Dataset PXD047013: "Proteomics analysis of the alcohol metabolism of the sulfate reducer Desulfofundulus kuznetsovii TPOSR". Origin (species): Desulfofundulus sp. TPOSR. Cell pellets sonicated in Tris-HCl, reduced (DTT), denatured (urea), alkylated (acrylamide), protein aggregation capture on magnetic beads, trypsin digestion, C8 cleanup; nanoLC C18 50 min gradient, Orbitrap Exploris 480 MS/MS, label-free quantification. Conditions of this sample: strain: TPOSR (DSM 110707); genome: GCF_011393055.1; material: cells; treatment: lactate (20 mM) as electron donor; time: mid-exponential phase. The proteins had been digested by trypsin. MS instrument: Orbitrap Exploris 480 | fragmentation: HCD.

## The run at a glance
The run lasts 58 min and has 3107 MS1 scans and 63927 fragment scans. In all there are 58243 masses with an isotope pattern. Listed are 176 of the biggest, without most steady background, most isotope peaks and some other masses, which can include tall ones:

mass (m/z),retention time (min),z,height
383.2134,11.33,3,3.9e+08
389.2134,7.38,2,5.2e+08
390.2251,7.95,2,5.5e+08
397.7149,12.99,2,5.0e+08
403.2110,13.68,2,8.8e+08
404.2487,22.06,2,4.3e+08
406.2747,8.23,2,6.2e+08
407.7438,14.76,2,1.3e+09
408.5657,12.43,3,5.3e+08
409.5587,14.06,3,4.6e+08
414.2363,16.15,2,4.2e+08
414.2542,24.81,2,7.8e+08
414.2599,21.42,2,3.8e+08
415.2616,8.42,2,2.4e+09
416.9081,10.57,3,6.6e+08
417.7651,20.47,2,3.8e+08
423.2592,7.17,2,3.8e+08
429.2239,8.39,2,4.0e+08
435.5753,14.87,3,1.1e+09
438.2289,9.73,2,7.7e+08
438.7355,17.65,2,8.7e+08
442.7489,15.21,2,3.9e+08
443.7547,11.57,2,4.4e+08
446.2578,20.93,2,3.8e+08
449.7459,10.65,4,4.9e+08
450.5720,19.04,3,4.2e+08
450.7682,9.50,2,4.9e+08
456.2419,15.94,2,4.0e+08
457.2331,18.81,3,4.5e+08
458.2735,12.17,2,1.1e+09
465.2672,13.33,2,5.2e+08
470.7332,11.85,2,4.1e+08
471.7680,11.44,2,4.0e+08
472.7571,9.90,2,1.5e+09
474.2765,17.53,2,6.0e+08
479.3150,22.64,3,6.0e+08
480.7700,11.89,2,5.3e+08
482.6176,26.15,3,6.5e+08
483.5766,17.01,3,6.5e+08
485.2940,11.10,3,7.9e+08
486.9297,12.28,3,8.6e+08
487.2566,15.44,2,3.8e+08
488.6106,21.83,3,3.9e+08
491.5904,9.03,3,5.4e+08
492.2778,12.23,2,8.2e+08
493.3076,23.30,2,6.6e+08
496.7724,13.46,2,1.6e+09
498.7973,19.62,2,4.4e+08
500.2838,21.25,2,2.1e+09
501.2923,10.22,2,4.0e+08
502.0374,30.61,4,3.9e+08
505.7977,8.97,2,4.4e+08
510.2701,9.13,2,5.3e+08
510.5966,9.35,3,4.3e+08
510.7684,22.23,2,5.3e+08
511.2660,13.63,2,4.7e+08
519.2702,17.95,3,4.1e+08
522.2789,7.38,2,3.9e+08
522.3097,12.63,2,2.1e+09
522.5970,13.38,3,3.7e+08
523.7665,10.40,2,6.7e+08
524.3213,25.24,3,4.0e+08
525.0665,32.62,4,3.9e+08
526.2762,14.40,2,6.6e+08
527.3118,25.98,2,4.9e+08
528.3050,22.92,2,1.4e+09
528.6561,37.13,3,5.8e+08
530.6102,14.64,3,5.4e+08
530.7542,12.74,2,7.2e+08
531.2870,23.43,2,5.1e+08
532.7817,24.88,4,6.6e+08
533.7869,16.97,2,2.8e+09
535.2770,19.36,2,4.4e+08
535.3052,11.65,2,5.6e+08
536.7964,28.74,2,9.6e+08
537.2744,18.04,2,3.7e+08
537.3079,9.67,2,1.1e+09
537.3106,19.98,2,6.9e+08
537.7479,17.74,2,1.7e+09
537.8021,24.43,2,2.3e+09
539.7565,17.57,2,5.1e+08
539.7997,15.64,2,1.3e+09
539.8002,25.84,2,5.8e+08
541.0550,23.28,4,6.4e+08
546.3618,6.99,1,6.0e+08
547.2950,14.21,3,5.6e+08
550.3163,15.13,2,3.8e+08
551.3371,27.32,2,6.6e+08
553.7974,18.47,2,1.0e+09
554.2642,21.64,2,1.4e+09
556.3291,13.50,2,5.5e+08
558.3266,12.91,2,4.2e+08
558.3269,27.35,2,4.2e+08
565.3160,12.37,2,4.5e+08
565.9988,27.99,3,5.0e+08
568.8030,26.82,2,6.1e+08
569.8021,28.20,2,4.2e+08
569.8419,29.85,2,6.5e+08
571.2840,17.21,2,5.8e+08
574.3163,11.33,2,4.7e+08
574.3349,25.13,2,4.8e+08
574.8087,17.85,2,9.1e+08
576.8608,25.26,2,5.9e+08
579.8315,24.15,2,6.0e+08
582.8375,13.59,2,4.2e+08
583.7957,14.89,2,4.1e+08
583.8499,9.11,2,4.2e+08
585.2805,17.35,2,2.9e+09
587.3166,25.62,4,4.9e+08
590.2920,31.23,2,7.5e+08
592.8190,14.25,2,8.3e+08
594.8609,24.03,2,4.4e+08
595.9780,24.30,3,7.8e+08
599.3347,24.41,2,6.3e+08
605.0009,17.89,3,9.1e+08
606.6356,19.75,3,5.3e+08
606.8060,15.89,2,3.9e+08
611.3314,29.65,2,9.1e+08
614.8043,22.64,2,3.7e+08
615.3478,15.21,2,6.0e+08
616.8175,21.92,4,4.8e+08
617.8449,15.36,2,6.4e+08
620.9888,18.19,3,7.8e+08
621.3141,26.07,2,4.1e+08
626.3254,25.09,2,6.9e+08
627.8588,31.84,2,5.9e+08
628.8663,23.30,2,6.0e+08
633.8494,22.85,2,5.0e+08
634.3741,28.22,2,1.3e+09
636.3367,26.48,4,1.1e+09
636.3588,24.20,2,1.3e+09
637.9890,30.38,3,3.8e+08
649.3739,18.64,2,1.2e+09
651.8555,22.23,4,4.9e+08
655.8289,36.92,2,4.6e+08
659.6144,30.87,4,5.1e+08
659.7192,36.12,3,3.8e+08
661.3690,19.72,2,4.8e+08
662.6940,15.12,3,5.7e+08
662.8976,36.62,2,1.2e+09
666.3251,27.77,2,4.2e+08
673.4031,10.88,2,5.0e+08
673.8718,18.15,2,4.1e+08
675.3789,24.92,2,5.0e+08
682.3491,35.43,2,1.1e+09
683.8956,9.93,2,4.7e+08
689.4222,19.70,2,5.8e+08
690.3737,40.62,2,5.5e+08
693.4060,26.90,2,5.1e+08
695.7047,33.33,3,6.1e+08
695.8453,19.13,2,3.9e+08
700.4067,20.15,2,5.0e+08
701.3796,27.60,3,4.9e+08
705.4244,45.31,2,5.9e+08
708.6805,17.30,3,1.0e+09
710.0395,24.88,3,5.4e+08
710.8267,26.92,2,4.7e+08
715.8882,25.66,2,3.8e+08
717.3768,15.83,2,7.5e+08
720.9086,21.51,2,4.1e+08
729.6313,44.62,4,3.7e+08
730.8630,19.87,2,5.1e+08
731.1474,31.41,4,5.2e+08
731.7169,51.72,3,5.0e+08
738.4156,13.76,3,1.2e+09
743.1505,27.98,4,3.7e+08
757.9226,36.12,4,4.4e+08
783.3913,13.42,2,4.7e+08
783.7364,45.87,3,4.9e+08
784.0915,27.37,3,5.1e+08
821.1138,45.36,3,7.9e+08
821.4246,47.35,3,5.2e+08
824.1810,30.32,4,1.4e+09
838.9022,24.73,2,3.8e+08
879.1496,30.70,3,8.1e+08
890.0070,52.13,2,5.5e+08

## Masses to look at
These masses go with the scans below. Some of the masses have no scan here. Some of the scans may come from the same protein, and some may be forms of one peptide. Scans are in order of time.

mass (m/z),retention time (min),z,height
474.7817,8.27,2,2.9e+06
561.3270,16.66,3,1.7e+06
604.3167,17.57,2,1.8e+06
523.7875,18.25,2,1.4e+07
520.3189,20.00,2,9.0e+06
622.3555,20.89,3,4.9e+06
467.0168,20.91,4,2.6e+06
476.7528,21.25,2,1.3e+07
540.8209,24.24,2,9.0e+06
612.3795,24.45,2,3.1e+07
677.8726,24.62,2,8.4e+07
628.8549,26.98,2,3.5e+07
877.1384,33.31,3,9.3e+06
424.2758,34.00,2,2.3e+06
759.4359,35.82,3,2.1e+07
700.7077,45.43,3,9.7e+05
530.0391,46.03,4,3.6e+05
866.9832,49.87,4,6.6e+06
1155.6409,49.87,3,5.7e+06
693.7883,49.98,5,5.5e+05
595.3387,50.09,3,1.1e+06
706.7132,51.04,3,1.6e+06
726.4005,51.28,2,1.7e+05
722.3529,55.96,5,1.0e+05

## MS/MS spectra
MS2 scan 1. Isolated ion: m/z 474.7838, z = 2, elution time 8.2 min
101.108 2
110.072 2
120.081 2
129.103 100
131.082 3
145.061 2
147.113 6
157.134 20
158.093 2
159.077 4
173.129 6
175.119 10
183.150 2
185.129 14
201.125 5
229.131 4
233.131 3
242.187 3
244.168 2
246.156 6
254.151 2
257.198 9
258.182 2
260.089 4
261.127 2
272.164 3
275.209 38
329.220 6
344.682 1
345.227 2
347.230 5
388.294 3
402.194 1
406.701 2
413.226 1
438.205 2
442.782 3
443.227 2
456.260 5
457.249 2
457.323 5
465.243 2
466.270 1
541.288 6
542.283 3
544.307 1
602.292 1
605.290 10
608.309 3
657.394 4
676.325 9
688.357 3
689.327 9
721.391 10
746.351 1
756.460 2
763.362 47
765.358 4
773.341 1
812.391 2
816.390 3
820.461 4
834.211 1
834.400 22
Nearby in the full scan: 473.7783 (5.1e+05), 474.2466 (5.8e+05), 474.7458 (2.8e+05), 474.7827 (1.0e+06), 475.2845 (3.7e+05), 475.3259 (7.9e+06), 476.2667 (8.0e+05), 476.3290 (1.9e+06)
Best hit: no peptide assigned

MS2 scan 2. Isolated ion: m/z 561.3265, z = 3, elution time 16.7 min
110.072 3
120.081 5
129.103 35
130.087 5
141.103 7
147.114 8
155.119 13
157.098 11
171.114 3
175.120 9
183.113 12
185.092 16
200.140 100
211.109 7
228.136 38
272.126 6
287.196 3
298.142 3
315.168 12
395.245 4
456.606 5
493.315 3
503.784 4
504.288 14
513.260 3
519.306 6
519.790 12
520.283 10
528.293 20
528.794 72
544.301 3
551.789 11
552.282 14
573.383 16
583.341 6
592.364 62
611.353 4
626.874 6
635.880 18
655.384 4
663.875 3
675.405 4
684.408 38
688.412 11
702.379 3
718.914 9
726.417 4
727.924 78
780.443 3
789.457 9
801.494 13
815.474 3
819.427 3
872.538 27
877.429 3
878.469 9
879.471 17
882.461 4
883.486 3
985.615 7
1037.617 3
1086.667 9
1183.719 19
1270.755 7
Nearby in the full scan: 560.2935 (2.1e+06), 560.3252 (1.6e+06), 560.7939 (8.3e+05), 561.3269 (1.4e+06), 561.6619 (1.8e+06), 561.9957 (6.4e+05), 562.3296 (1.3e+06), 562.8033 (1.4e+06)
Best hit: NISPSPTLAIDARAKK
Probability: 99%
Fragment matches: 147.114 [y1+], 573.383 [y5+], 287.196 [y5++], 688.412 [y6+], 801.494 [y7+], 872.538 [y8+], 985.615 [y9+], 493.315 [y9++], 1086.667 [y10+], 1183.719 [y11+], 592.364 [y11++], 1270.755 [y12+], 635.880 [y12++], 684.408 [y13++], 456.606 [y13+++], 727.924 [y14++], 228.136 [b2+], 315.168 [b3+], 129.103 [y1-H2O+], 130.087 [y1-NH3+], 626.874 [y12-H2O++], 675.405 [y13-H2O++], 718.914 [y14-H2O++], 211.109 [b2-NH3+], 298.142 [b3-NH3+], 200.140 [a2+], 157.098 [int(SP-CO)], 185.092 [int(SP)], 272.126 [int(SPS)]

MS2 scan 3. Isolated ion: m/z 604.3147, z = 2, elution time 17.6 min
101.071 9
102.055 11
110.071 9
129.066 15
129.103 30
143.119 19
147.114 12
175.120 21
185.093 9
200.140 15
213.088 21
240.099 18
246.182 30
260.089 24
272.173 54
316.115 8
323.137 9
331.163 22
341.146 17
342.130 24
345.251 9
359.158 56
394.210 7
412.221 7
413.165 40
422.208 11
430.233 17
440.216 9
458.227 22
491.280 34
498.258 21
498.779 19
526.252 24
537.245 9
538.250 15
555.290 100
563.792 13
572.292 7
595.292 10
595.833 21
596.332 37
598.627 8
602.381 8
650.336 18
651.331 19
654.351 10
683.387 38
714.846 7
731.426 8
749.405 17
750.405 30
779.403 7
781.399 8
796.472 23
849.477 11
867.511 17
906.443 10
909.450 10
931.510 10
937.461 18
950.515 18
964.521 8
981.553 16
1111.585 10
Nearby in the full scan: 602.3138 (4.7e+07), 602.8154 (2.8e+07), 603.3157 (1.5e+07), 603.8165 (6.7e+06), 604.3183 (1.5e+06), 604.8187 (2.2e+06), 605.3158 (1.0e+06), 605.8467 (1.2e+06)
Best hit: EQTVVIN(deam)GMSK picked at isotope +1
Probability: 35%
Close rivals: EQTVVINGMSK picked at isotope +2 - 15%
Either deamidation, or the instrument picked a heavier isotope.
Fragment matches (best match): 147.114 [y1+], 422.208 [y4+], 359.158 [b3+], 458.227 [b4+], 129.103 [y1-H2O+], 931.510 [y9-H2O+], 240.099 [b2-H2O+], 341.146 [b3-H2O+], 342.130 [b3-NH3+], 440.216 [b4-H2O+], 102.055 [a1+], 331.163 [a3+], 430.233 [a4+], 595.292 [prec-NH3++], 101.071 [imm Q]

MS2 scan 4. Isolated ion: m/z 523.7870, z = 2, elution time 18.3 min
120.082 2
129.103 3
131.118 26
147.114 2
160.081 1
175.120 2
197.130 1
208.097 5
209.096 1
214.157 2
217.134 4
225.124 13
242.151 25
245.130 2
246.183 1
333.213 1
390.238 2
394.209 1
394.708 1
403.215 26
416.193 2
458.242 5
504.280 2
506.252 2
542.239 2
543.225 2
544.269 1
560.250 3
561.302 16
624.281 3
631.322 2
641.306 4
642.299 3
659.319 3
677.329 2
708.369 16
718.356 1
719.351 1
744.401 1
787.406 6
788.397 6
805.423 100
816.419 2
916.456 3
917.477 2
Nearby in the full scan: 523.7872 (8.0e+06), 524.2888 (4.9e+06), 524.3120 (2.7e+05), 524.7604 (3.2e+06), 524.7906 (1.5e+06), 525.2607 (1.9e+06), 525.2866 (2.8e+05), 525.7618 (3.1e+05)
Best hit: IQPFGNGSVK
Probability: 99%
Fragment matches: 147.114 [y1+], 246.183 [y2+], 333.213 [y3+], 390.238 [y4+], 504.280 [y5+], 561.302 [y6+], 708.369 [y7+], 805.423 [y8+], 403.215 [y8++], 242.151 [b2+], 129.103 [y1-H2O+], 544.269 [y6-NH3+], 787.406 [y8-H2O+], 788.397 [y8-NH3+], 394.209 [y8-H2O++], 916.456 [y9-NH3+], 458.242 [y9-H2O++], 225.124 [b2-NH3+], 214.157 [a2+], 217.134 [int(PF-CO)], 245.130 [int(PF)], 416.193 [int(PFGN)], 560.250 [int(PFGNGS)], 120.082 [imm F], 394.708 [y8-H2O++ iso1]

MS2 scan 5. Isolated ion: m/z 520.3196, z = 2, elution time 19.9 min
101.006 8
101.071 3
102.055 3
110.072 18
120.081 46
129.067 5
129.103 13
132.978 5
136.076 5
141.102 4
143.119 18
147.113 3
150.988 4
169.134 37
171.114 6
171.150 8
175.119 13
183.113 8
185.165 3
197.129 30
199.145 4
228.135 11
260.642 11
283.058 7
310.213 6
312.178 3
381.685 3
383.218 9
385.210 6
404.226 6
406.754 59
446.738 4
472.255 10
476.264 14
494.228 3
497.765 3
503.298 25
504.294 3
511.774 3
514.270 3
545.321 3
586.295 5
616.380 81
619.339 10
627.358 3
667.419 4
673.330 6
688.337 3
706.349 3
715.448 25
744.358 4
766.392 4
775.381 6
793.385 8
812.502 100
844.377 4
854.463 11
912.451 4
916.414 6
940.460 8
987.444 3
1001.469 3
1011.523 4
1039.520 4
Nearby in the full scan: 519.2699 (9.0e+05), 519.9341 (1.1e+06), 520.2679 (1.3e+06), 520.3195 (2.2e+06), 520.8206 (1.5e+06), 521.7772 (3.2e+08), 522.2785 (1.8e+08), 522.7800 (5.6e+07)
Best hit: GAVPVIVQTR
Probability: 99%
Fragment matches: 175.119 [y1+], 404.226 [y3+], 503.298 [y4+], 616.380 [y5+], 715.448 [y6+], 812.502 [y7+], 406.754 [y7++], 129.067 [b2+], 228.135 [b3+], 101.071 [a2+], 143.119 [int(AV-CO)], 169.134 [int(VP-CO)], 171.114 [int(AV)], 197.129 [int(VP)], 310.213 [int(PVI)]

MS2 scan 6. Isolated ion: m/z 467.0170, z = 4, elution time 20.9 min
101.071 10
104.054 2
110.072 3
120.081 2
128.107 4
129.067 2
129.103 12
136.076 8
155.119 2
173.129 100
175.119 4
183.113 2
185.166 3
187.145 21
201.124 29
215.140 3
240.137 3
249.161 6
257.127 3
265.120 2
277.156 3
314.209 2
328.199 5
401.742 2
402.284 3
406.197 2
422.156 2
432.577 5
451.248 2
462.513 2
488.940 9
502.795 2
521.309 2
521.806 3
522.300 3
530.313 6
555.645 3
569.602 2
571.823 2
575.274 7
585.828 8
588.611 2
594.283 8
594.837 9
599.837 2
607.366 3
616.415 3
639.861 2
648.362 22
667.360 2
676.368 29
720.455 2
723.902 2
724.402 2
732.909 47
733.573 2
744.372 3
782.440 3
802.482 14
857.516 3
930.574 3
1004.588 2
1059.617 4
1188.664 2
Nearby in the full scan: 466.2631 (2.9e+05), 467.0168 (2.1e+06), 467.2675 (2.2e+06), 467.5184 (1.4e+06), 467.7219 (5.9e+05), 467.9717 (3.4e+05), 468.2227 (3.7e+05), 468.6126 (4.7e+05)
Best hit: TVTVLYEEKGETLKVR
Probability: 99%
Fragment matches: 175.119 [y1+], 402.284 [y3+], 616.415 [y5+], 249.161 [y6+++], 802.482 [y7+], 401.742 [y7++], 930.574 [y8+], 1059.617 [y9+], 530.313 [y9++], 1188.664 [y10+], 594.837 [y10++], 676.368 [y11++], 451.248 [y11+++], 732.909 [y12++], 488.940 [y12+++], 782.440 [y13++], 555.645 [y14+++], 201.124 [b2+], 521.309 [y9-H2O++], 521.806 [y9-NH3++], 585.828 [y10-H2O++], 667.360 [y11-H2O++], 723.902 [y12-H2O++], 724.402 [y12-NH3++], 183.113 [b2-H2O+], 173.129 [a2+], 462.513 [prec-H2O++++], 187.145 [int(TL-CO)], 215.140 [int(TL)], 277.156 [int(LY)], 314.209 [int(TVL)], 406.197 [int(LYE)], 422.156 [int(YEE)], 136.076 [imm Y]

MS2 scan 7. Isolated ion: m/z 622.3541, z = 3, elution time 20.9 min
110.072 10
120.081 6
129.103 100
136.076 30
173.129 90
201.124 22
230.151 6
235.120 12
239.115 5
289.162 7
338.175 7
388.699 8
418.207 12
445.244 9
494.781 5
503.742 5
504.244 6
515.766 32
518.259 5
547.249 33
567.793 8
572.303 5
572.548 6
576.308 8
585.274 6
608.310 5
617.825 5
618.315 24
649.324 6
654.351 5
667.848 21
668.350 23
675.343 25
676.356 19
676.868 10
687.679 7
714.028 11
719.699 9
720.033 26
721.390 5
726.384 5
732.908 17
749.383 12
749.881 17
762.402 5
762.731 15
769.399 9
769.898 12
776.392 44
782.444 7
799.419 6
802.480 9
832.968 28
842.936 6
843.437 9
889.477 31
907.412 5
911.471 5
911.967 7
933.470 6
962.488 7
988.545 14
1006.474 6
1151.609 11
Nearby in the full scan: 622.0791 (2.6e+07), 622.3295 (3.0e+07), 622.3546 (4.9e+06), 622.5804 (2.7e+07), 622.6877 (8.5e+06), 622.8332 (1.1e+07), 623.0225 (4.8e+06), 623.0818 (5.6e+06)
Same neutral mass as scan 6, in a different charge state and at about the same time. Shared peaks include that scan's b2+, y7+, y12++ and y13++.
Best hit: TVTVLYEEKGETLKVR
Probability: 90%
Fragment matches: 802.480 [y7+], 732.908 [y12++], 782.444 [y13++], 832.968 [y14++], 201.124 [b2+], 667.848 [y11-NH3++], 173.129 [a2+], 136.076 [imm Y], 668.350 [y11-NH3++ iso1]

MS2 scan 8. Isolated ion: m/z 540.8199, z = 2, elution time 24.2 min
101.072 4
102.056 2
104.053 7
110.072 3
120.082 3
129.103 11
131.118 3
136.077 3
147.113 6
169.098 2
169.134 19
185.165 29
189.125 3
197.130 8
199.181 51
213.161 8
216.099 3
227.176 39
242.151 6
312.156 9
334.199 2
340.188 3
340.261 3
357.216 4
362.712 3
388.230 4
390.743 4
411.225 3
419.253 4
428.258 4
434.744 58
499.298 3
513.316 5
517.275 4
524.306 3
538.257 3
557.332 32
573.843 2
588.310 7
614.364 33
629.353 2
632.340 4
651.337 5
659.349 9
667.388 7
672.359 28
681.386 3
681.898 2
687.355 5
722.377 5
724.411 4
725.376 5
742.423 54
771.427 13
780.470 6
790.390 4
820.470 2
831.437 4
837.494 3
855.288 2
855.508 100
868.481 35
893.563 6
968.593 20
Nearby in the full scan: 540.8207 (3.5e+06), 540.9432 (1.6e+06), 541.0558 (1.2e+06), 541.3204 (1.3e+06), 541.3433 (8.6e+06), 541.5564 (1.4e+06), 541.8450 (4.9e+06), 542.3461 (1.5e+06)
Best hit: VLPVDPELAK
Probability: 99%
Fragment matches: 147.113 [y1+], 557.332 [y5+], 672.359 [y6+], 771.427 [y7+], 868.481 [y8+], 434.744 [y8++], 213.161 [b2+], 524.306 [b5+], 129.103 [y1-H2O+], 185.165 [a2+], 312.156 [int(PVD)], 340.188 [int(PEL)], 411.225 [int(PELA)], 651.337 [int(PVDPEL)], 102.056 [imm E]

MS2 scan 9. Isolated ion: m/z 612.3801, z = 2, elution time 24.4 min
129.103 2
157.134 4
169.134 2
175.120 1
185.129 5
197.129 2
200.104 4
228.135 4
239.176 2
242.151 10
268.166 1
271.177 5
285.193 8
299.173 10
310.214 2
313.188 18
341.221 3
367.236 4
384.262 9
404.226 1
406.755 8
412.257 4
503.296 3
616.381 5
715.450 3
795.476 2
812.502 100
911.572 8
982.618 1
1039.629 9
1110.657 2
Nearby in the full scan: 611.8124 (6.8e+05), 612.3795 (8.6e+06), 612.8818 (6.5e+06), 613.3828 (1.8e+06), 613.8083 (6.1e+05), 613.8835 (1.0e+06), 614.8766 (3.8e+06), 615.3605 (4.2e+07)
Against scan 5, this peptide measures about 184.12 Da heavier. Shared peaks include that scan's y1+, y3+, y4+, y5+, y6+, y7+ and y7++. Shifted by that mass: that scan's b2+ to 313.188 (b4+ here), b3+ to 412.257 (b5+ here).
Best hit: LAGAVPVIVQTR
Probability: 99%
Fragment matches: 175.120 [y1+], 404.226 [y3+], 503.296 [y4+], 616.381 [y5+], 715.450 [y6+], 812.502 [y7+], 406.755 [y7++], 911.572 [y8+], 982.618 [y9+], 1039.629 [y10+], 185.129 [b2+], 242.151 [b3+], 313.188 [b4+], 412.257 [b5+], 795.476 [y7-NH3+], 157.134 [a2+], 285.193 [a4+], 384.262 [a5+], 169.134 [int(VP-CO)], 197.129 [int(VP)], 200.104 [int(AGA)], 228.135 [int(VQ)], 268.166 [int(AVP)], 299.173 [int(AGAV)], 310.214 [int(PVI)], 341.221 [int(IVQ)], 367.236 [int(AVPV)]

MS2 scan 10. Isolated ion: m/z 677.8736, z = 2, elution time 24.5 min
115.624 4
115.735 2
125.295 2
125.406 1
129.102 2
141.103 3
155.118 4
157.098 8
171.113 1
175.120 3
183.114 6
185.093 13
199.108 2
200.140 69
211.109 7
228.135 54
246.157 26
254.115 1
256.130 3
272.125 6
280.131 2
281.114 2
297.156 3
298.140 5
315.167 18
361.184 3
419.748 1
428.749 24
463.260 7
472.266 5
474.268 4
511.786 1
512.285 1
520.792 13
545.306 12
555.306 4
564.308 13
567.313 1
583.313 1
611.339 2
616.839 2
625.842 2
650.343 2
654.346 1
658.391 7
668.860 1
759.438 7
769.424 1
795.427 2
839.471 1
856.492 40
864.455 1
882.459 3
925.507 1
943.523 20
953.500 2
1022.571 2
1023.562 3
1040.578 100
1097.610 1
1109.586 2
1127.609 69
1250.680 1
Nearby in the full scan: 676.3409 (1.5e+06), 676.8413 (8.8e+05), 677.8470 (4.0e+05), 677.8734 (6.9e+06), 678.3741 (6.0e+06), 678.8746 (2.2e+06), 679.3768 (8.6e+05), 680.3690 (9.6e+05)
Against scan 2, the neutral mass is about 327.23 Da lighter. Shared peaks include scan 2's b2+ and b3+. Shifted by that mass: scan 2's y5+ to 246.157 (y2+ here), y6+ to 361.184 (y3+ here), y7+ to 474.268 (y4+ here), y8+ to 545.306 (y5+ here), y9+ to 658.391 (y6+ here).
Best hit: NISPSPTLAIDAR
Probability: 99%
Fragment matches: 175.120 [y1+], 246.157 [y2+], 361.184 [y3+], 474.268 [y4+], 545.306 [y5+], 658.391 [y6+], 759.438 [y7+], 856.492 [y8+], 428.749 [y8++], 943.523 [y9+], 472.266 [y9++], 1040.578 [y10+], 520.792 [y10++], 1127.609 [y11+], 564.308 [y11++], 228.135 [b2+], 315.167 [b3+], 1109.586 [b11+], 839.471 [y8-NH3+], 419.748 [y8-H2O++], 925.507 [y9-H2O+], 463.260 [y9-H2O++], 1022.571 [y10-H2O+], 511.786 [y10-H2O++], 555.306 [y11-H2O++], 211.109 [b2-NH3+], 297.156 [b3-H2O+], 298.140 [b3-NH3+], 864.455 [b9-NH3+], 200.140 [a2+], 668.860 [prec-H2O++], 157.098 [int(SP-CO)], 171.113 [int(PT-CO)], 185.093 [int(SP)], 199.108 [int(PT)], 254.115 [int(SPS-H2O)], 272.125 [int(SPS)], 567.313 [int(PSPTLA)], 611.339 [int(PTLAID)], 512.285 [y10-H2O++ iso1]

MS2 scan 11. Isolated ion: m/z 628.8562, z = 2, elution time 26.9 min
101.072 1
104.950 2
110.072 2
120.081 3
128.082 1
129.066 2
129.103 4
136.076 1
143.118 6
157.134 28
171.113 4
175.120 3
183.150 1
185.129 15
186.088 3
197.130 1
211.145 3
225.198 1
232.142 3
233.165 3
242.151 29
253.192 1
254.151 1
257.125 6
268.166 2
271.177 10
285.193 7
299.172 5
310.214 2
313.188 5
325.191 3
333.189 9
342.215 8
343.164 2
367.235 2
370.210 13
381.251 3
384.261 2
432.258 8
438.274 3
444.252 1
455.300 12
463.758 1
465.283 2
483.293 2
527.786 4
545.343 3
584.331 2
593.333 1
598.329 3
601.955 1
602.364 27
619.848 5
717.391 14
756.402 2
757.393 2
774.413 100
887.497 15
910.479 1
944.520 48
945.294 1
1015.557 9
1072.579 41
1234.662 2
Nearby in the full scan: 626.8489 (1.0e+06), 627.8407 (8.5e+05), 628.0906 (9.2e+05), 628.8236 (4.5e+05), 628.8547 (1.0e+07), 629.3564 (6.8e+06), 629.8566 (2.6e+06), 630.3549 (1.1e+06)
Best hit: AK(ac)QLLAEAGWK
Probability: 65%
Fragment matches: 333.189 [y2+], 774.413 [y7+], 887.497 [y8+], 444.252 [y8++], 1015.557 [y9+], 593.333 [y10++], 242.151 [b2+], 370.210 [b3+], 483.293 [b4+], 129.103 [y1-H2O+], 756.402 [y7-H2O+], 757.393 [y7-NH3+], 584.331 [y10-H2O++], 465.283 [b4-H2O+], 342.215 [a3+], 455.300 [a4+], 619.848 [prec-H2O++], 101.072 [imm Q], 143.118 [imm K(ac)]

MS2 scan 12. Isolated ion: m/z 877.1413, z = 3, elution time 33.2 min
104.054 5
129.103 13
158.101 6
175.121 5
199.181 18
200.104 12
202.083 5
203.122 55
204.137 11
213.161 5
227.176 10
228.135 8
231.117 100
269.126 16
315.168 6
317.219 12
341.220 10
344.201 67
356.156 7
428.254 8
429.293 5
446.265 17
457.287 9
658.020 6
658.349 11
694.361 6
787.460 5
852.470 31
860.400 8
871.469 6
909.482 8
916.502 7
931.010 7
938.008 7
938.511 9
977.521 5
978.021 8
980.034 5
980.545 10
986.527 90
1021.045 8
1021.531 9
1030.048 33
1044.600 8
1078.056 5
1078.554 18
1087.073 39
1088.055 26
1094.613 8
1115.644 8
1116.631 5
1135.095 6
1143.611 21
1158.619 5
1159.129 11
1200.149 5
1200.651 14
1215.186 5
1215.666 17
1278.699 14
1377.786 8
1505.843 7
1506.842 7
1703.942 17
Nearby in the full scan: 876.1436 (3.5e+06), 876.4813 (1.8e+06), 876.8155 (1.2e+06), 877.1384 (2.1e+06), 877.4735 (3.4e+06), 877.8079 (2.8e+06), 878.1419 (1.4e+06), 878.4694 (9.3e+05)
Best hit: MVILNSPGNPTGAVYAKEELVELGK
Probability: 99%
Fragment matches: 204.137 [y2+], 317.219 [y3+], 446.265 [y4+], 787.460 [y7+], 916.502 [y8+], 1044.600 [y9+], 1115.644 [y10+], 1278.699 [y11+], 1377.786 [y12+], 1505.843 [y14+], 1703.942 [y16+], 852.470 [y16++], 909.482 [y17++], 938.008 [y18++], 986.527 [y19++], 1030.048 [y20++], 1087.073 [y21++], 1143.611 [y22++], 1200.149 [y23++], 231.117 [b2+], 344.201 [b3+], 457.287 [b4+], 129.103 [y1-H2O+], 428.254 [y4-H2O+], 977.521 [y19-H2O++], 978.021 [y19-NH3++], 1021.045 [y20-H2O++], 1021.531 [y20-NH3++], 1078.056 [y21-H2O++], 1078.554 [y21-NH3++], 1135.095 [y22-NH3++], 203.122 [a2+], 429.293 [a4+], 871.469 [prec-NH3+++], 199.181 [int(IL-CO)], 202.083 [int(NS)], 213.161 [int(VI)], 227.176 [int(IL)], 228.135 [int(LN)], 269.126 [int(PGN)], 315.168 [int(LNS)], 341.220 [int(ILN)], 356.156 [int(NSPG)], 104.054 [imm M], 938.511 [y18++ iso1], 1506.842 [y14+ iso1]

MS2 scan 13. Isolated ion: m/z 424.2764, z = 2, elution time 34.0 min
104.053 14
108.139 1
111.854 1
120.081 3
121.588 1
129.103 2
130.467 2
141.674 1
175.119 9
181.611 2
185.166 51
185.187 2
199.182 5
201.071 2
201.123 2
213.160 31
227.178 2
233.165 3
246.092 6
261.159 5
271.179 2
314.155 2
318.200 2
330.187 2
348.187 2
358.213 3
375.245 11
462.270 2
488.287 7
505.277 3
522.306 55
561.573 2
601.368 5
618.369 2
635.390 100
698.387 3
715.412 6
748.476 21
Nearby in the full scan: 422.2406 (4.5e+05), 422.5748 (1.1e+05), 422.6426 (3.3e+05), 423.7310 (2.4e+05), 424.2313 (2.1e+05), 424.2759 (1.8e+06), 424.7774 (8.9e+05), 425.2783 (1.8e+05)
Best hit: VLIFSLR
Probability: 99%
Fragment matches: 175.119 [y1+], 522.306 [y4+], 635.390 [y5+], 318.200 [y5++], 748.476 [y6+], 213.160 [b2+], 271.179 [y2-NH3+], 358.213 [y3-NH3+], 505.277 [y4-NH3+], 618.369 [y5-NH3+], 185.166 [a2+], 199.182 [int(LI-CO)], 201.123 [int(SL)], 227.178 [int(LI)], 233.165 [int(IF-CO)], 261.159 [int(IF)], 120.081 [imm F]

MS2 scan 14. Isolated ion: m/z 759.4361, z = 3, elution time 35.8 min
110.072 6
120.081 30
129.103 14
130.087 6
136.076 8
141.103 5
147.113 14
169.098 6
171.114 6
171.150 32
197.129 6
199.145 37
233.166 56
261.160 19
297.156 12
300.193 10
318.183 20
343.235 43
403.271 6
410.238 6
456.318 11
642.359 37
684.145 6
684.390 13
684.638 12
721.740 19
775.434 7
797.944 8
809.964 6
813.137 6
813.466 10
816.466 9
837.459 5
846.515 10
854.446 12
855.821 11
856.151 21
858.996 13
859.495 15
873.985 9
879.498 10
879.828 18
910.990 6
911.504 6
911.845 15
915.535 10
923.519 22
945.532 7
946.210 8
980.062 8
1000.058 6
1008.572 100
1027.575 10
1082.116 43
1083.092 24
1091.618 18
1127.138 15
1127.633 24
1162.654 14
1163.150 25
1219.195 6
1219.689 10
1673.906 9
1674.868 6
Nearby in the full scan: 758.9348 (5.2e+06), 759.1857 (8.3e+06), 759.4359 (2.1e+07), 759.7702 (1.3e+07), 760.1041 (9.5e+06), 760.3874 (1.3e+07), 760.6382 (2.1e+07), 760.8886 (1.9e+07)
Best hit: IFGLVDRPEQFKNYILPVK
Probability: 99%
Fragment matches: 147.113 [y1+], 343.235 [y3+], 456.318 [y4+], 846.515 [y7+], 816.466 [y13++], 873.985 [y14++], 923.519 [y15++], 980.062 [y16++], 1008.572 [y17++], 1082.116 [y18++], 721.740 [y18+++], 261.160 [b2+], 318.183 [b3+], 854.446 [b14++], 910.990 [b15++], 129.103 [y1-H2O+], 130.087 [y1-NH3+], 1000.058 [y17-NH3++], 233.166 [a2+], 171.114 [int(GL)], 197.129 [int(PV)], 120.081 [imm F], 136.076 [imm Y]

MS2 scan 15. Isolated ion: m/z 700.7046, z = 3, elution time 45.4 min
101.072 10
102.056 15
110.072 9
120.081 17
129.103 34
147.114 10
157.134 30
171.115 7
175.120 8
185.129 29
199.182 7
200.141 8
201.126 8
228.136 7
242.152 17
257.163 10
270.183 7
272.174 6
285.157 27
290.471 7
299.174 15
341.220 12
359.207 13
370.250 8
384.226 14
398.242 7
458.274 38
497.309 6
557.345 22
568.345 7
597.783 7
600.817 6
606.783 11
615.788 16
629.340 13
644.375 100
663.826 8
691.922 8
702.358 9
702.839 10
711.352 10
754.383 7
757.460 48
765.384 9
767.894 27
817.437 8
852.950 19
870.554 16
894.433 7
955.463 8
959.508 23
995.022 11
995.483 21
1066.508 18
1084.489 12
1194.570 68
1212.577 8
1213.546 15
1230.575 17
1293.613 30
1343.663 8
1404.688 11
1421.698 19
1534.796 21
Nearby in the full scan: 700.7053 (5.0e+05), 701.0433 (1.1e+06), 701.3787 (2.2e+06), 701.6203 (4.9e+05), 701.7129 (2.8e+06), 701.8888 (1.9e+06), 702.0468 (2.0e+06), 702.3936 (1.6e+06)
Best hit: (pyro)-QENGFKLTAEELLSVVSPR
Probability: 99%
Fragment matches: 175.120 [y1+], 272.174 [y2+], 359.207 [y3+], 458.274 [y4+], 557.345 [y5+], 644.375 [y6+], 757.460 [y7+], 870.554 [y8+], 1230.575 [b11+], 615.788 [b11++], 1343.663 [b12+], 955.463 [b9-NH3+], 1084.489 [b10-NH3+], 1212.577 [b11-H2O+], 1213.546 [b11-NH3+], 606.783 [b11-H2O++], 663.826 [b12-NH3++], 101.072 [imm Q], 102.056 [imm E], 120.081 [imm F]
Probable second peptide in the scan: LAGGVAVIQVGAATETEMKEK/3 at m/z 701.38, with 147.114 [y1+], 185.129 [b2+], 242.152 [b3+], 299.174 [b4+], 398.242 [b5+], 568.345 [b7+], 765.384 [y6+], 894.433 [y7+], 995.483 [y8+], 1066.508 [y9+], 1194.570 [y11+], 1421.698 [y13+], 1534.796 [y14+]

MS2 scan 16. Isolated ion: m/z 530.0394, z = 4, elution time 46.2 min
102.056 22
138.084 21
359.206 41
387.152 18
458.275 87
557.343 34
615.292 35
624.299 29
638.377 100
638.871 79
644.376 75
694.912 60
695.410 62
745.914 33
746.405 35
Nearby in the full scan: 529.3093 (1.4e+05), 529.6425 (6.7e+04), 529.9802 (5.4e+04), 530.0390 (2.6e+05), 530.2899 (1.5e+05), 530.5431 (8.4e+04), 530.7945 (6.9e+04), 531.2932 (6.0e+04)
Relative to scan 15, this peptide measures about 17.04 Da heavier. Recurring here: scan 15's y3+, y4+, y5+ and y6+. Moved by the same mass, divided by the ion's charge: scan 15's b11++ to 624.299.
Best hit: QENGFKLTAEELLSVVSPR
Probability: 90%
Fragment matches: 359.206 [y3+], 458.275 [y4+], 557.343 [y5+], 644.376 [y6+], 624.299 [b11++], 615.292 [b11-H2O++], 102.056 [imm E]

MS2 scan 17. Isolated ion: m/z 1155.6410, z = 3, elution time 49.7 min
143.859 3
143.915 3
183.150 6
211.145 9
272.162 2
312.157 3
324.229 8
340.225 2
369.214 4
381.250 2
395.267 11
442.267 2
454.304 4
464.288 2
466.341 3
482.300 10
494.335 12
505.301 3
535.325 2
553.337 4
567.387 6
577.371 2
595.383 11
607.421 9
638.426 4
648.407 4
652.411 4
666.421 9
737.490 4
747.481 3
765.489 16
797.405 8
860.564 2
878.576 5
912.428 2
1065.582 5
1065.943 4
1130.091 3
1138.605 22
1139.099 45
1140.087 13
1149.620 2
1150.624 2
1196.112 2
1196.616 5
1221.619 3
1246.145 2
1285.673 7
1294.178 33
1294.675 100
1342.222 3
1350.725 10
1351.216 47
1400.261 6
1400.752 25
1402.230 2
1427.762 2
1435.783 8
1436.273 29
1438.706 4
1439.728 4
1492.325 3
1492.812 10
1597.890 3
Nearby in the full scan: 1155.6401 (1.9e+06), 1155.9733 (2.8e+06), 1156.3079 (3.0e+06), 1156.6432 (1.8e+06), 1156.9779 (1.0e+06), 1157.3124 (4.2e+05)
Best hit: TGLPLLAVLPVDPELAKLADAGRIEDYEGTSLK
Probability: 90%
Fragment matches: 505.301 [y5+], 797.405 [y7+], 912.428 [y8+], 1438.706 [y13+], 1138.605 [y21++], 1196.112 [y22++], 1294.178 [y24++], 1350.725 [y25++], 1400.261 [y26++], 1435.783 [y27++], 1492.325 [y28++], 272.162 [b3+], 369.214 [b4+], 482.300 [b5+], 595.383 [b6+], 666.421 [b7+], 765.489 [b8+], 878.576 [b9+], 1130.091 [y21-NH3++], 1285.673 [y24-NH3++], 1342.222 [y25-NH3++], 464.288 [b5-H2O+], 577.371 [b6-H2O+], 648.407 [b7-H2O+], 747.481 [b8-H2O+], 860.564 [b9-H2O+], 454.304 [a5+], 567.387 [a6+], 638.426 [a7+], 1149.620 [prec-H2O+++], 312.157 [int(PVD)], 324.229 [int(LPL)], 381.250 [int(GLPL)], 395.267 [int(PLLA)], 442.267 [int(ELAK)], 494.335 [int(PLLAV)], 607.421 [int(PLLAVL)], 652.411 [int(PELAKL)], 1139.099 [y21++ iso1], 1196.616 [y22++ iso1]

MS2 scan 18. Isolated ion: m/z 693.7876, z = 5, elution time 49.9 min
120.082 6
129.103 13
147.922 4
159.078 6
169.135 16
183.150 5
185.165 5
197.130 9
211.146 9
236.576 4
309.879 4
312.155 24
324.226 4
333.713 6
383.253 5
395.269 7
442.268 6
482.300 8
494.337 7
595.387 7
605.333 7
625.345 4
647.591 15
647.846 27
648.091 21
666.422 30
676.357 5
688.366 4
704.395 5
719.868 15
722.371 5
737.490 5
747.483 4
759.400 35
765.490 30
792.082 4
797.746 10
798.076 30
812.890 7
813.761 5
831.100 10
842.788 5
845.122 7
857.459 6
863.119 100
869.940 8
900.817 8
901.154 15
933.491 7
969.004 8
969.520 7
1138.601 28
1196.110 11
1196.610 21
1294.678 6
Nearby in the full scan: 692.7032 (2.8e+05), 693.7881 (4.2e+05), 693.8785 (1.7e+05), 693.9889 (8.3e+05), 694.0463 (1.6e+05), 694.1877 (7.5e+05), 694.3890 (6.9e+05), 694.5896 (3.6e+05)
Same neutral mass as scan 17, at another charge and at about the same time. Shared peaks include scan 17's b5+, b6+, b7+, b8+, y21++ and y22++.
Best hit: TGLPLLAVLPVDPELAKLADAGRIEDYEGTSLK
Probability: 90%
Fragment matches: 719.868 [y13++], 812.890 [y15++], 933.491 [y17++], 969.004 [y18++], 1138.601 [y21++], 759.400 [y21+++], 1196.110 [y22++], 797.746 [y22+++], 863.119 [y24+++], 900.817 [y25+++], 159.078 [b2+], 482.300 [b5+], 595.387 [b6+], 666.422 [b7+], 765.490 [b8+], 129.103 [y1-H2O+], 747.483 [b8-H2O+], 169.135 [int(PV-CO)], 183.150 [int(LP-CO)], 197.130 [int(PV)], 211.146 [int(LP)], 312.155 [int(PVD)], 395.269 [int(PLLA)], 442.268 [int(ELAK)], 494.337 [int(PLLAV)], 901.154 [y25+++ iso1], 1196.610 [y22++ iso1]

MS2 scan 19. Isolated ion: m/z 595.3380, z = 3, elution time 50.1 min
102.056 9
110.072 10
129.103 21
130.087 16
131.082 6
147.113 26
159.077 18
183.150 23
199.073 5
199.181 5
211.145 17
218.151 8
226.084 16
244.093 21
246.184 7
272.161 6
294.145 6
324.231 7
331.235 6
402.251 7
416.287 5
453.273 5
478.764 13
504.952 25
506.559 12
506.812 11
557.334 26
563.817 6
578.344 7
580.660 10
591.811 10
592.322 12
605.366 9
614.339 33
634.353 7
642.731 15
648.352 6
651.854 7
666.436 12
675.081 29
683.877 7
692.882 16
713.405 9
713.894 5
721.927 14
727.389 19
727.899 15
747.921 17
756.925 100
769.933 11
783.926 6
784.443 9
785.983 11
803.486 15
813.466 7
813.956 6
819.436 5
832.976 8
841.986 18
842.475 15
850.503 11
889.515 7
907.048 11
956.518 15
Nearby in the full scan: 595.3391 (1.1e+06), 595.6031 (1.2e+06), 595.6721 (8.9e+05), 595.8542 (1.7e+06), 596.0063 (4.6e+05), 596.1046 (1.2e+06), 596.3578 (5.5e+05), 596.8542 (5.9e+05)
Best hit: TGLPLLAVLPVDPELAK, carrying a potassium ion in place of a proton (+37.956 Da) at an undetermined site
Probability: 90%
Fragment matches: 147.113 [y1+], 218.151 [y2+], 331.235 [y3+], 557.334 [y5+], 651.854 [y12++], 756.925 [y14++], 504.952 [y14+++], 813.466 [y15++], 841.986 [y16++], 159.077 [b2+], 272.161 [b3+], 129.103 [y1-H2O+], 130.087 [y1-NH3+], 747.921 [y14-H2O++], 832.976 [y16-H2O++], 131.082 [a2+], 324.231 [int(LPL)], 102.056 [imm E]

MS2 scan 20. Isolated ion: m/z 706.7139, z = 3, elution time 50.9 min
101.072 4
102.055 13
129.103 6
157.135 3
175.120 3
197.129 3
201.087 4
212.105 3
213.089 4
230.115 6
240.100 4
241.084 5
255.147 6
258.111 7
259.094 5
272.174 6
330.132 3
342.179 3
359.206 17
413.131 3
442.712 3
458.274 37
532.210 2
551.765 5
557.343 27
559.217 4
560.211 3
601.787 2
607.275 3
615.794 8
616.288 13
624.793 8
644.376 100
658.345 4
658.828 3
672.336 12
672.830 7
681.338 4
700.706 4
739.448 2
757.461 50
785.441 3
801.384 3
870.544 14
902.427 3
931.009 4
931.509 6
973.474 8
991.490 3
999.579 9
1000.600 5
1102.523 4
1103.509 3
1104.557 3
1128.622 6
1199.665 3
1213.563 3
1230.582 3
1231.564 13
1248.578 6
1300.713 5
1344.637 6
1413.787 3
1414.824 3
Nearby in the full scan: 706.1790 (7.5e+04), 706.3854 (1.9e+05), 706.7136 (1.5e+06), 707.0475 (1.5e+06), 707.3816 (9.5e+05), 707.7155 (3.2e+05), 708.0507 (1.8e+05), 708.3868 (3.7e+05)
Relative to scan 16, the neutral mass is about 0.99 Da heavier. Shared peaks include that scan's y3+, y4+, y5+ and y6+. Moved by the same mass, divided by the ion's charge: that scan's b11++ to 624.793.
Best hit: QEN(deam)GFKLTAEELLSVVSPR
Probability: 95%
Fragment matches: 175.120 [y1+], 272.174 [y2+], 359.206 [y3+], 458.274 [y4+], 557.343 [y5+], 644.376 [y6+], 757.461 [y7+], 870.544 [y8+], 999.579 [y9+], 1128.622 [y10+], 1199.665 [y11+], 1300.713 [y12+], 1413.787 [y13+], 931.009 [y17++], 258.111 [b2+], 1248.578 [b11+], 624.793 [b11++], 681.338 [b12++], 255.147 [y2-NH3+], 342.179 [y3-NH3+], 739.448 [y7-H2O+], 240.100 [b2-H2O+], 241.084 [b2-NH3+], 413.131 [b4-NH3+], 559.217 [b5-H2O+], 801.384 [b7-NH3+], 902.427 [b8-NH3+], 973.474 [b9-NH3+], 1102.523 [b10-NH3+], 551.765 [b10-NH3++], 1230.582 [b11-H2O+], 1231.564 [b11-NH3+], 615.794 [b11-H2O++], 616.288 [b11-NH3++], 1344.637 [b12-NH3+], 672.336 [b12-H2O++], 672.830 [b12-NH3++], 101.072 [a1+], 230.115 [a2+], 700.706 [prec-H2O+++], 201.087 [int(AE)], 259.094 [int(EE)], 330.132 [int(AEE)], 102.055 [imm E], 931.509 [y17++ iso1]

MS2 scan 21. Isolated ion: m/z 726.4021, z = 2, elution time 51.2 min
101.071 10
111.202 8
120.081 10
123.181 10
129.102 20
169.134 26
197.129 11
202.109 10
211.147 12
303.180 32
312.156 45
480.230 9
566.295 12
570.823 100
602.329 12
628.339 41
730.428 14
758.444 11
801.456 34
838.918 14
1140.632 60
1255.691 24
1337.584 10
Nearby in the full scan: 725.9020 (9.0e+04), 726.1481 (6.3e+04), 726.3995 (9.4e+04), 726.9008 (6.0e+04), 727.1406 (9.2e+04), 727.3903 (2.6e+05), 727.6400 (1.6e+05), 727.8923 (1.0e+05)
Best hit: PVDPELAKLADAGR
Probability: 90%
Fragment matches: 303.180 [y3+], 602.329 [y6+], 730.428 [y7+], 801.456 [y8+], 1140.632 [y11+], 570.823 [y11++], 628.339 [y12++], 197.129 [b2+], 312.156 [b3+], 169.134 [a2+]

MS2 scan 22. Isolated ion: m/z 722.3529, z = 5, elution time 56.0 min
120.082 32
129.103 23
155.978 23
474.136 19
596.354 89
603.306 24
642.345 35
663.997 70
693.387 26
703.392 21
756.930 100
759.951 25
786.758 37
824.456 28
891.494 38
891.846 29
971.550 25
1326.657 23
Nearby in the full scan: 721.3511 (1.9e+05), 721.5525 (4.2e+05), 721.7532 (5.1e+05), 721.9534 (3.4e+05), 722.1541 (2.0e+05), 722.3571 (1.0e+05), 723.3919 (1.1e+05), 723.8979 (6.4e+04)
Best hit: no confident match

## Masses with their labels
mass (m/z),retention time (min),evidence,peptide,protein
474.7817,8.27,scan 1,unlabelled,-
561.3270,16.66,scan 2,NISPSPTLAIDARAKK,Aminotransferase (A0A1M6BQT0)
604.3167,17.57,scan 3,EQTVVIN(deam)GMSK picked at isotope +1 (only a guess),"Aminotransferase (A0A1M6BQT0), if the peptide is right"
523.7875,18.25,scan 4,IQPFGNGSVK,Iron-sulfur cluster carrier protein (A0A1M6MHC4)
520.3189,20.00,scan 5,GAVPVIVQTR,Aminotransferase (A0A1M6BQT0)
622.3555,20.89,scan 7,TVTVLYEEKGETLKVR,CRISPR-associated protein Cas5h (A0A1M6MEW8)
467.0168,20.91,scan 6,TVTVLYEEKGETLKVR,CRISPR-associated protein Cas5h (A0A1M6MEW8)
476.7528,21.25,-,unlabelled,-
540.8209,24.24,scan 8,VLPVDPELAK,Iron-sulfur cluster carrier protein (A0A1M6MHC4)
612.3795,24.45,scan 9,LAGAVPVIVQTR,Aminotransferase (A0A1M6BQT0)
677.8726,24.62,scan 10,NISPSPTLAIDAR,Aminotransferase (A0A1M6BQT0)
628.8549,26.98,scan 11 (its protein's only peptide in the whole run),AK(ac)QLLAEAGWK (uncertain),"Peptide/nickel transport system substrate-binding protein (A0A1M6JUB5), if the peptide is right (rests on one peptide)"
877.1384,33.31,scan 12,MVILNSPGNPTGAVYAKEELVELGK,Aminotransferase (A0A1M6BQT0)
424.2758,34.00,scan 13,VLIFSLR,CRISPR-associated protein Cas5h (A0A1M6MEW8)
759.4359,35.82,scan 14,IFGLVDRPEQFKNYILPVK,Iron-sulfur cluster carrier protein (A0A1M6MHC4)
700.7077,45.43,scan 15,(pyro)-QENGFKLTAEELLSVVSPR,Aminotransferase (A0A1M6BQT0)
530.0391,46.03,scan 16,QENGFKLTAEELLSVVSPR,Aminotransferase (A0A1M6BQT0)
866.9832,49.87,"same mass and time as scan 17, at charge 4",TGLPLLAVLPVDPELAKLADAGRIEDYEGTSLK,Iron-sulfur cluster carrier protein (A0A1M6MHC4)
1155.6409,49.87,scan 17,TGLPLLAVLPVDPELAKLADAGRIEDYEGTSLK,Iron-sulfur cluster carrier protein (A0A1M6MHC4)
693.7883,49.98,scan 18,TGLPLLAVLPVDPELAKLADAGRIEDYEGTSLK,Iron-sulfur cluster carrier protein (A0A1M6MHC4)
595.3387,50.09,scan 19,TGLPLLAVLPVDPELAK + a potassium ion in place of a proton (+37.956 Da) (site open),Iron-sulfur cluster carrier protein (A0A1M6MHC4)
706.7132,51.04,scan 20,QEN(deam)GFKLTAEELLSVVSPR,Aminotransferase (A0A1M6BQT0)
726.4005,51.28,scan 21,PVDPELAKLADAGR,Iron-sulfur cluster carrier protein (A0A1M6MHC4)
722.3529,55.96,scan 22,unlabelled,-

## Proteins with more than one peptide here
- Scans 2, 5, 9, 10, 12, 15, 16 and 20: 6 peptides of Aminotransferase (SAMN02745219_00479, A0A1M6BQT0, Desulfofundulus thermosubterraneus). These scans cover residues 9-24, 133-163 and 166-190 of its 397 residues. Scan 3 may belong here too.
- Scans 4, 8, 14, 17, 18, 19 and 21: 6 peptides of Iron-sulfur cluster carrier protein (SAMN02745219_03435, A0A1M6MHC4, Desulfofundulus thermosubterraneus). These scans cover residues 84-102, 220-229 and 235-267 of its 283 residues.
- Scans 6, 7 and 13: 2 peptides of CRISPR-associated protein Cas5h (SAMN02745219_03417, A0A1M6MEW8, Desulfofundulus thermosubterraneus). These scans cover residues 7-13 and 206-221 of its 244 residues.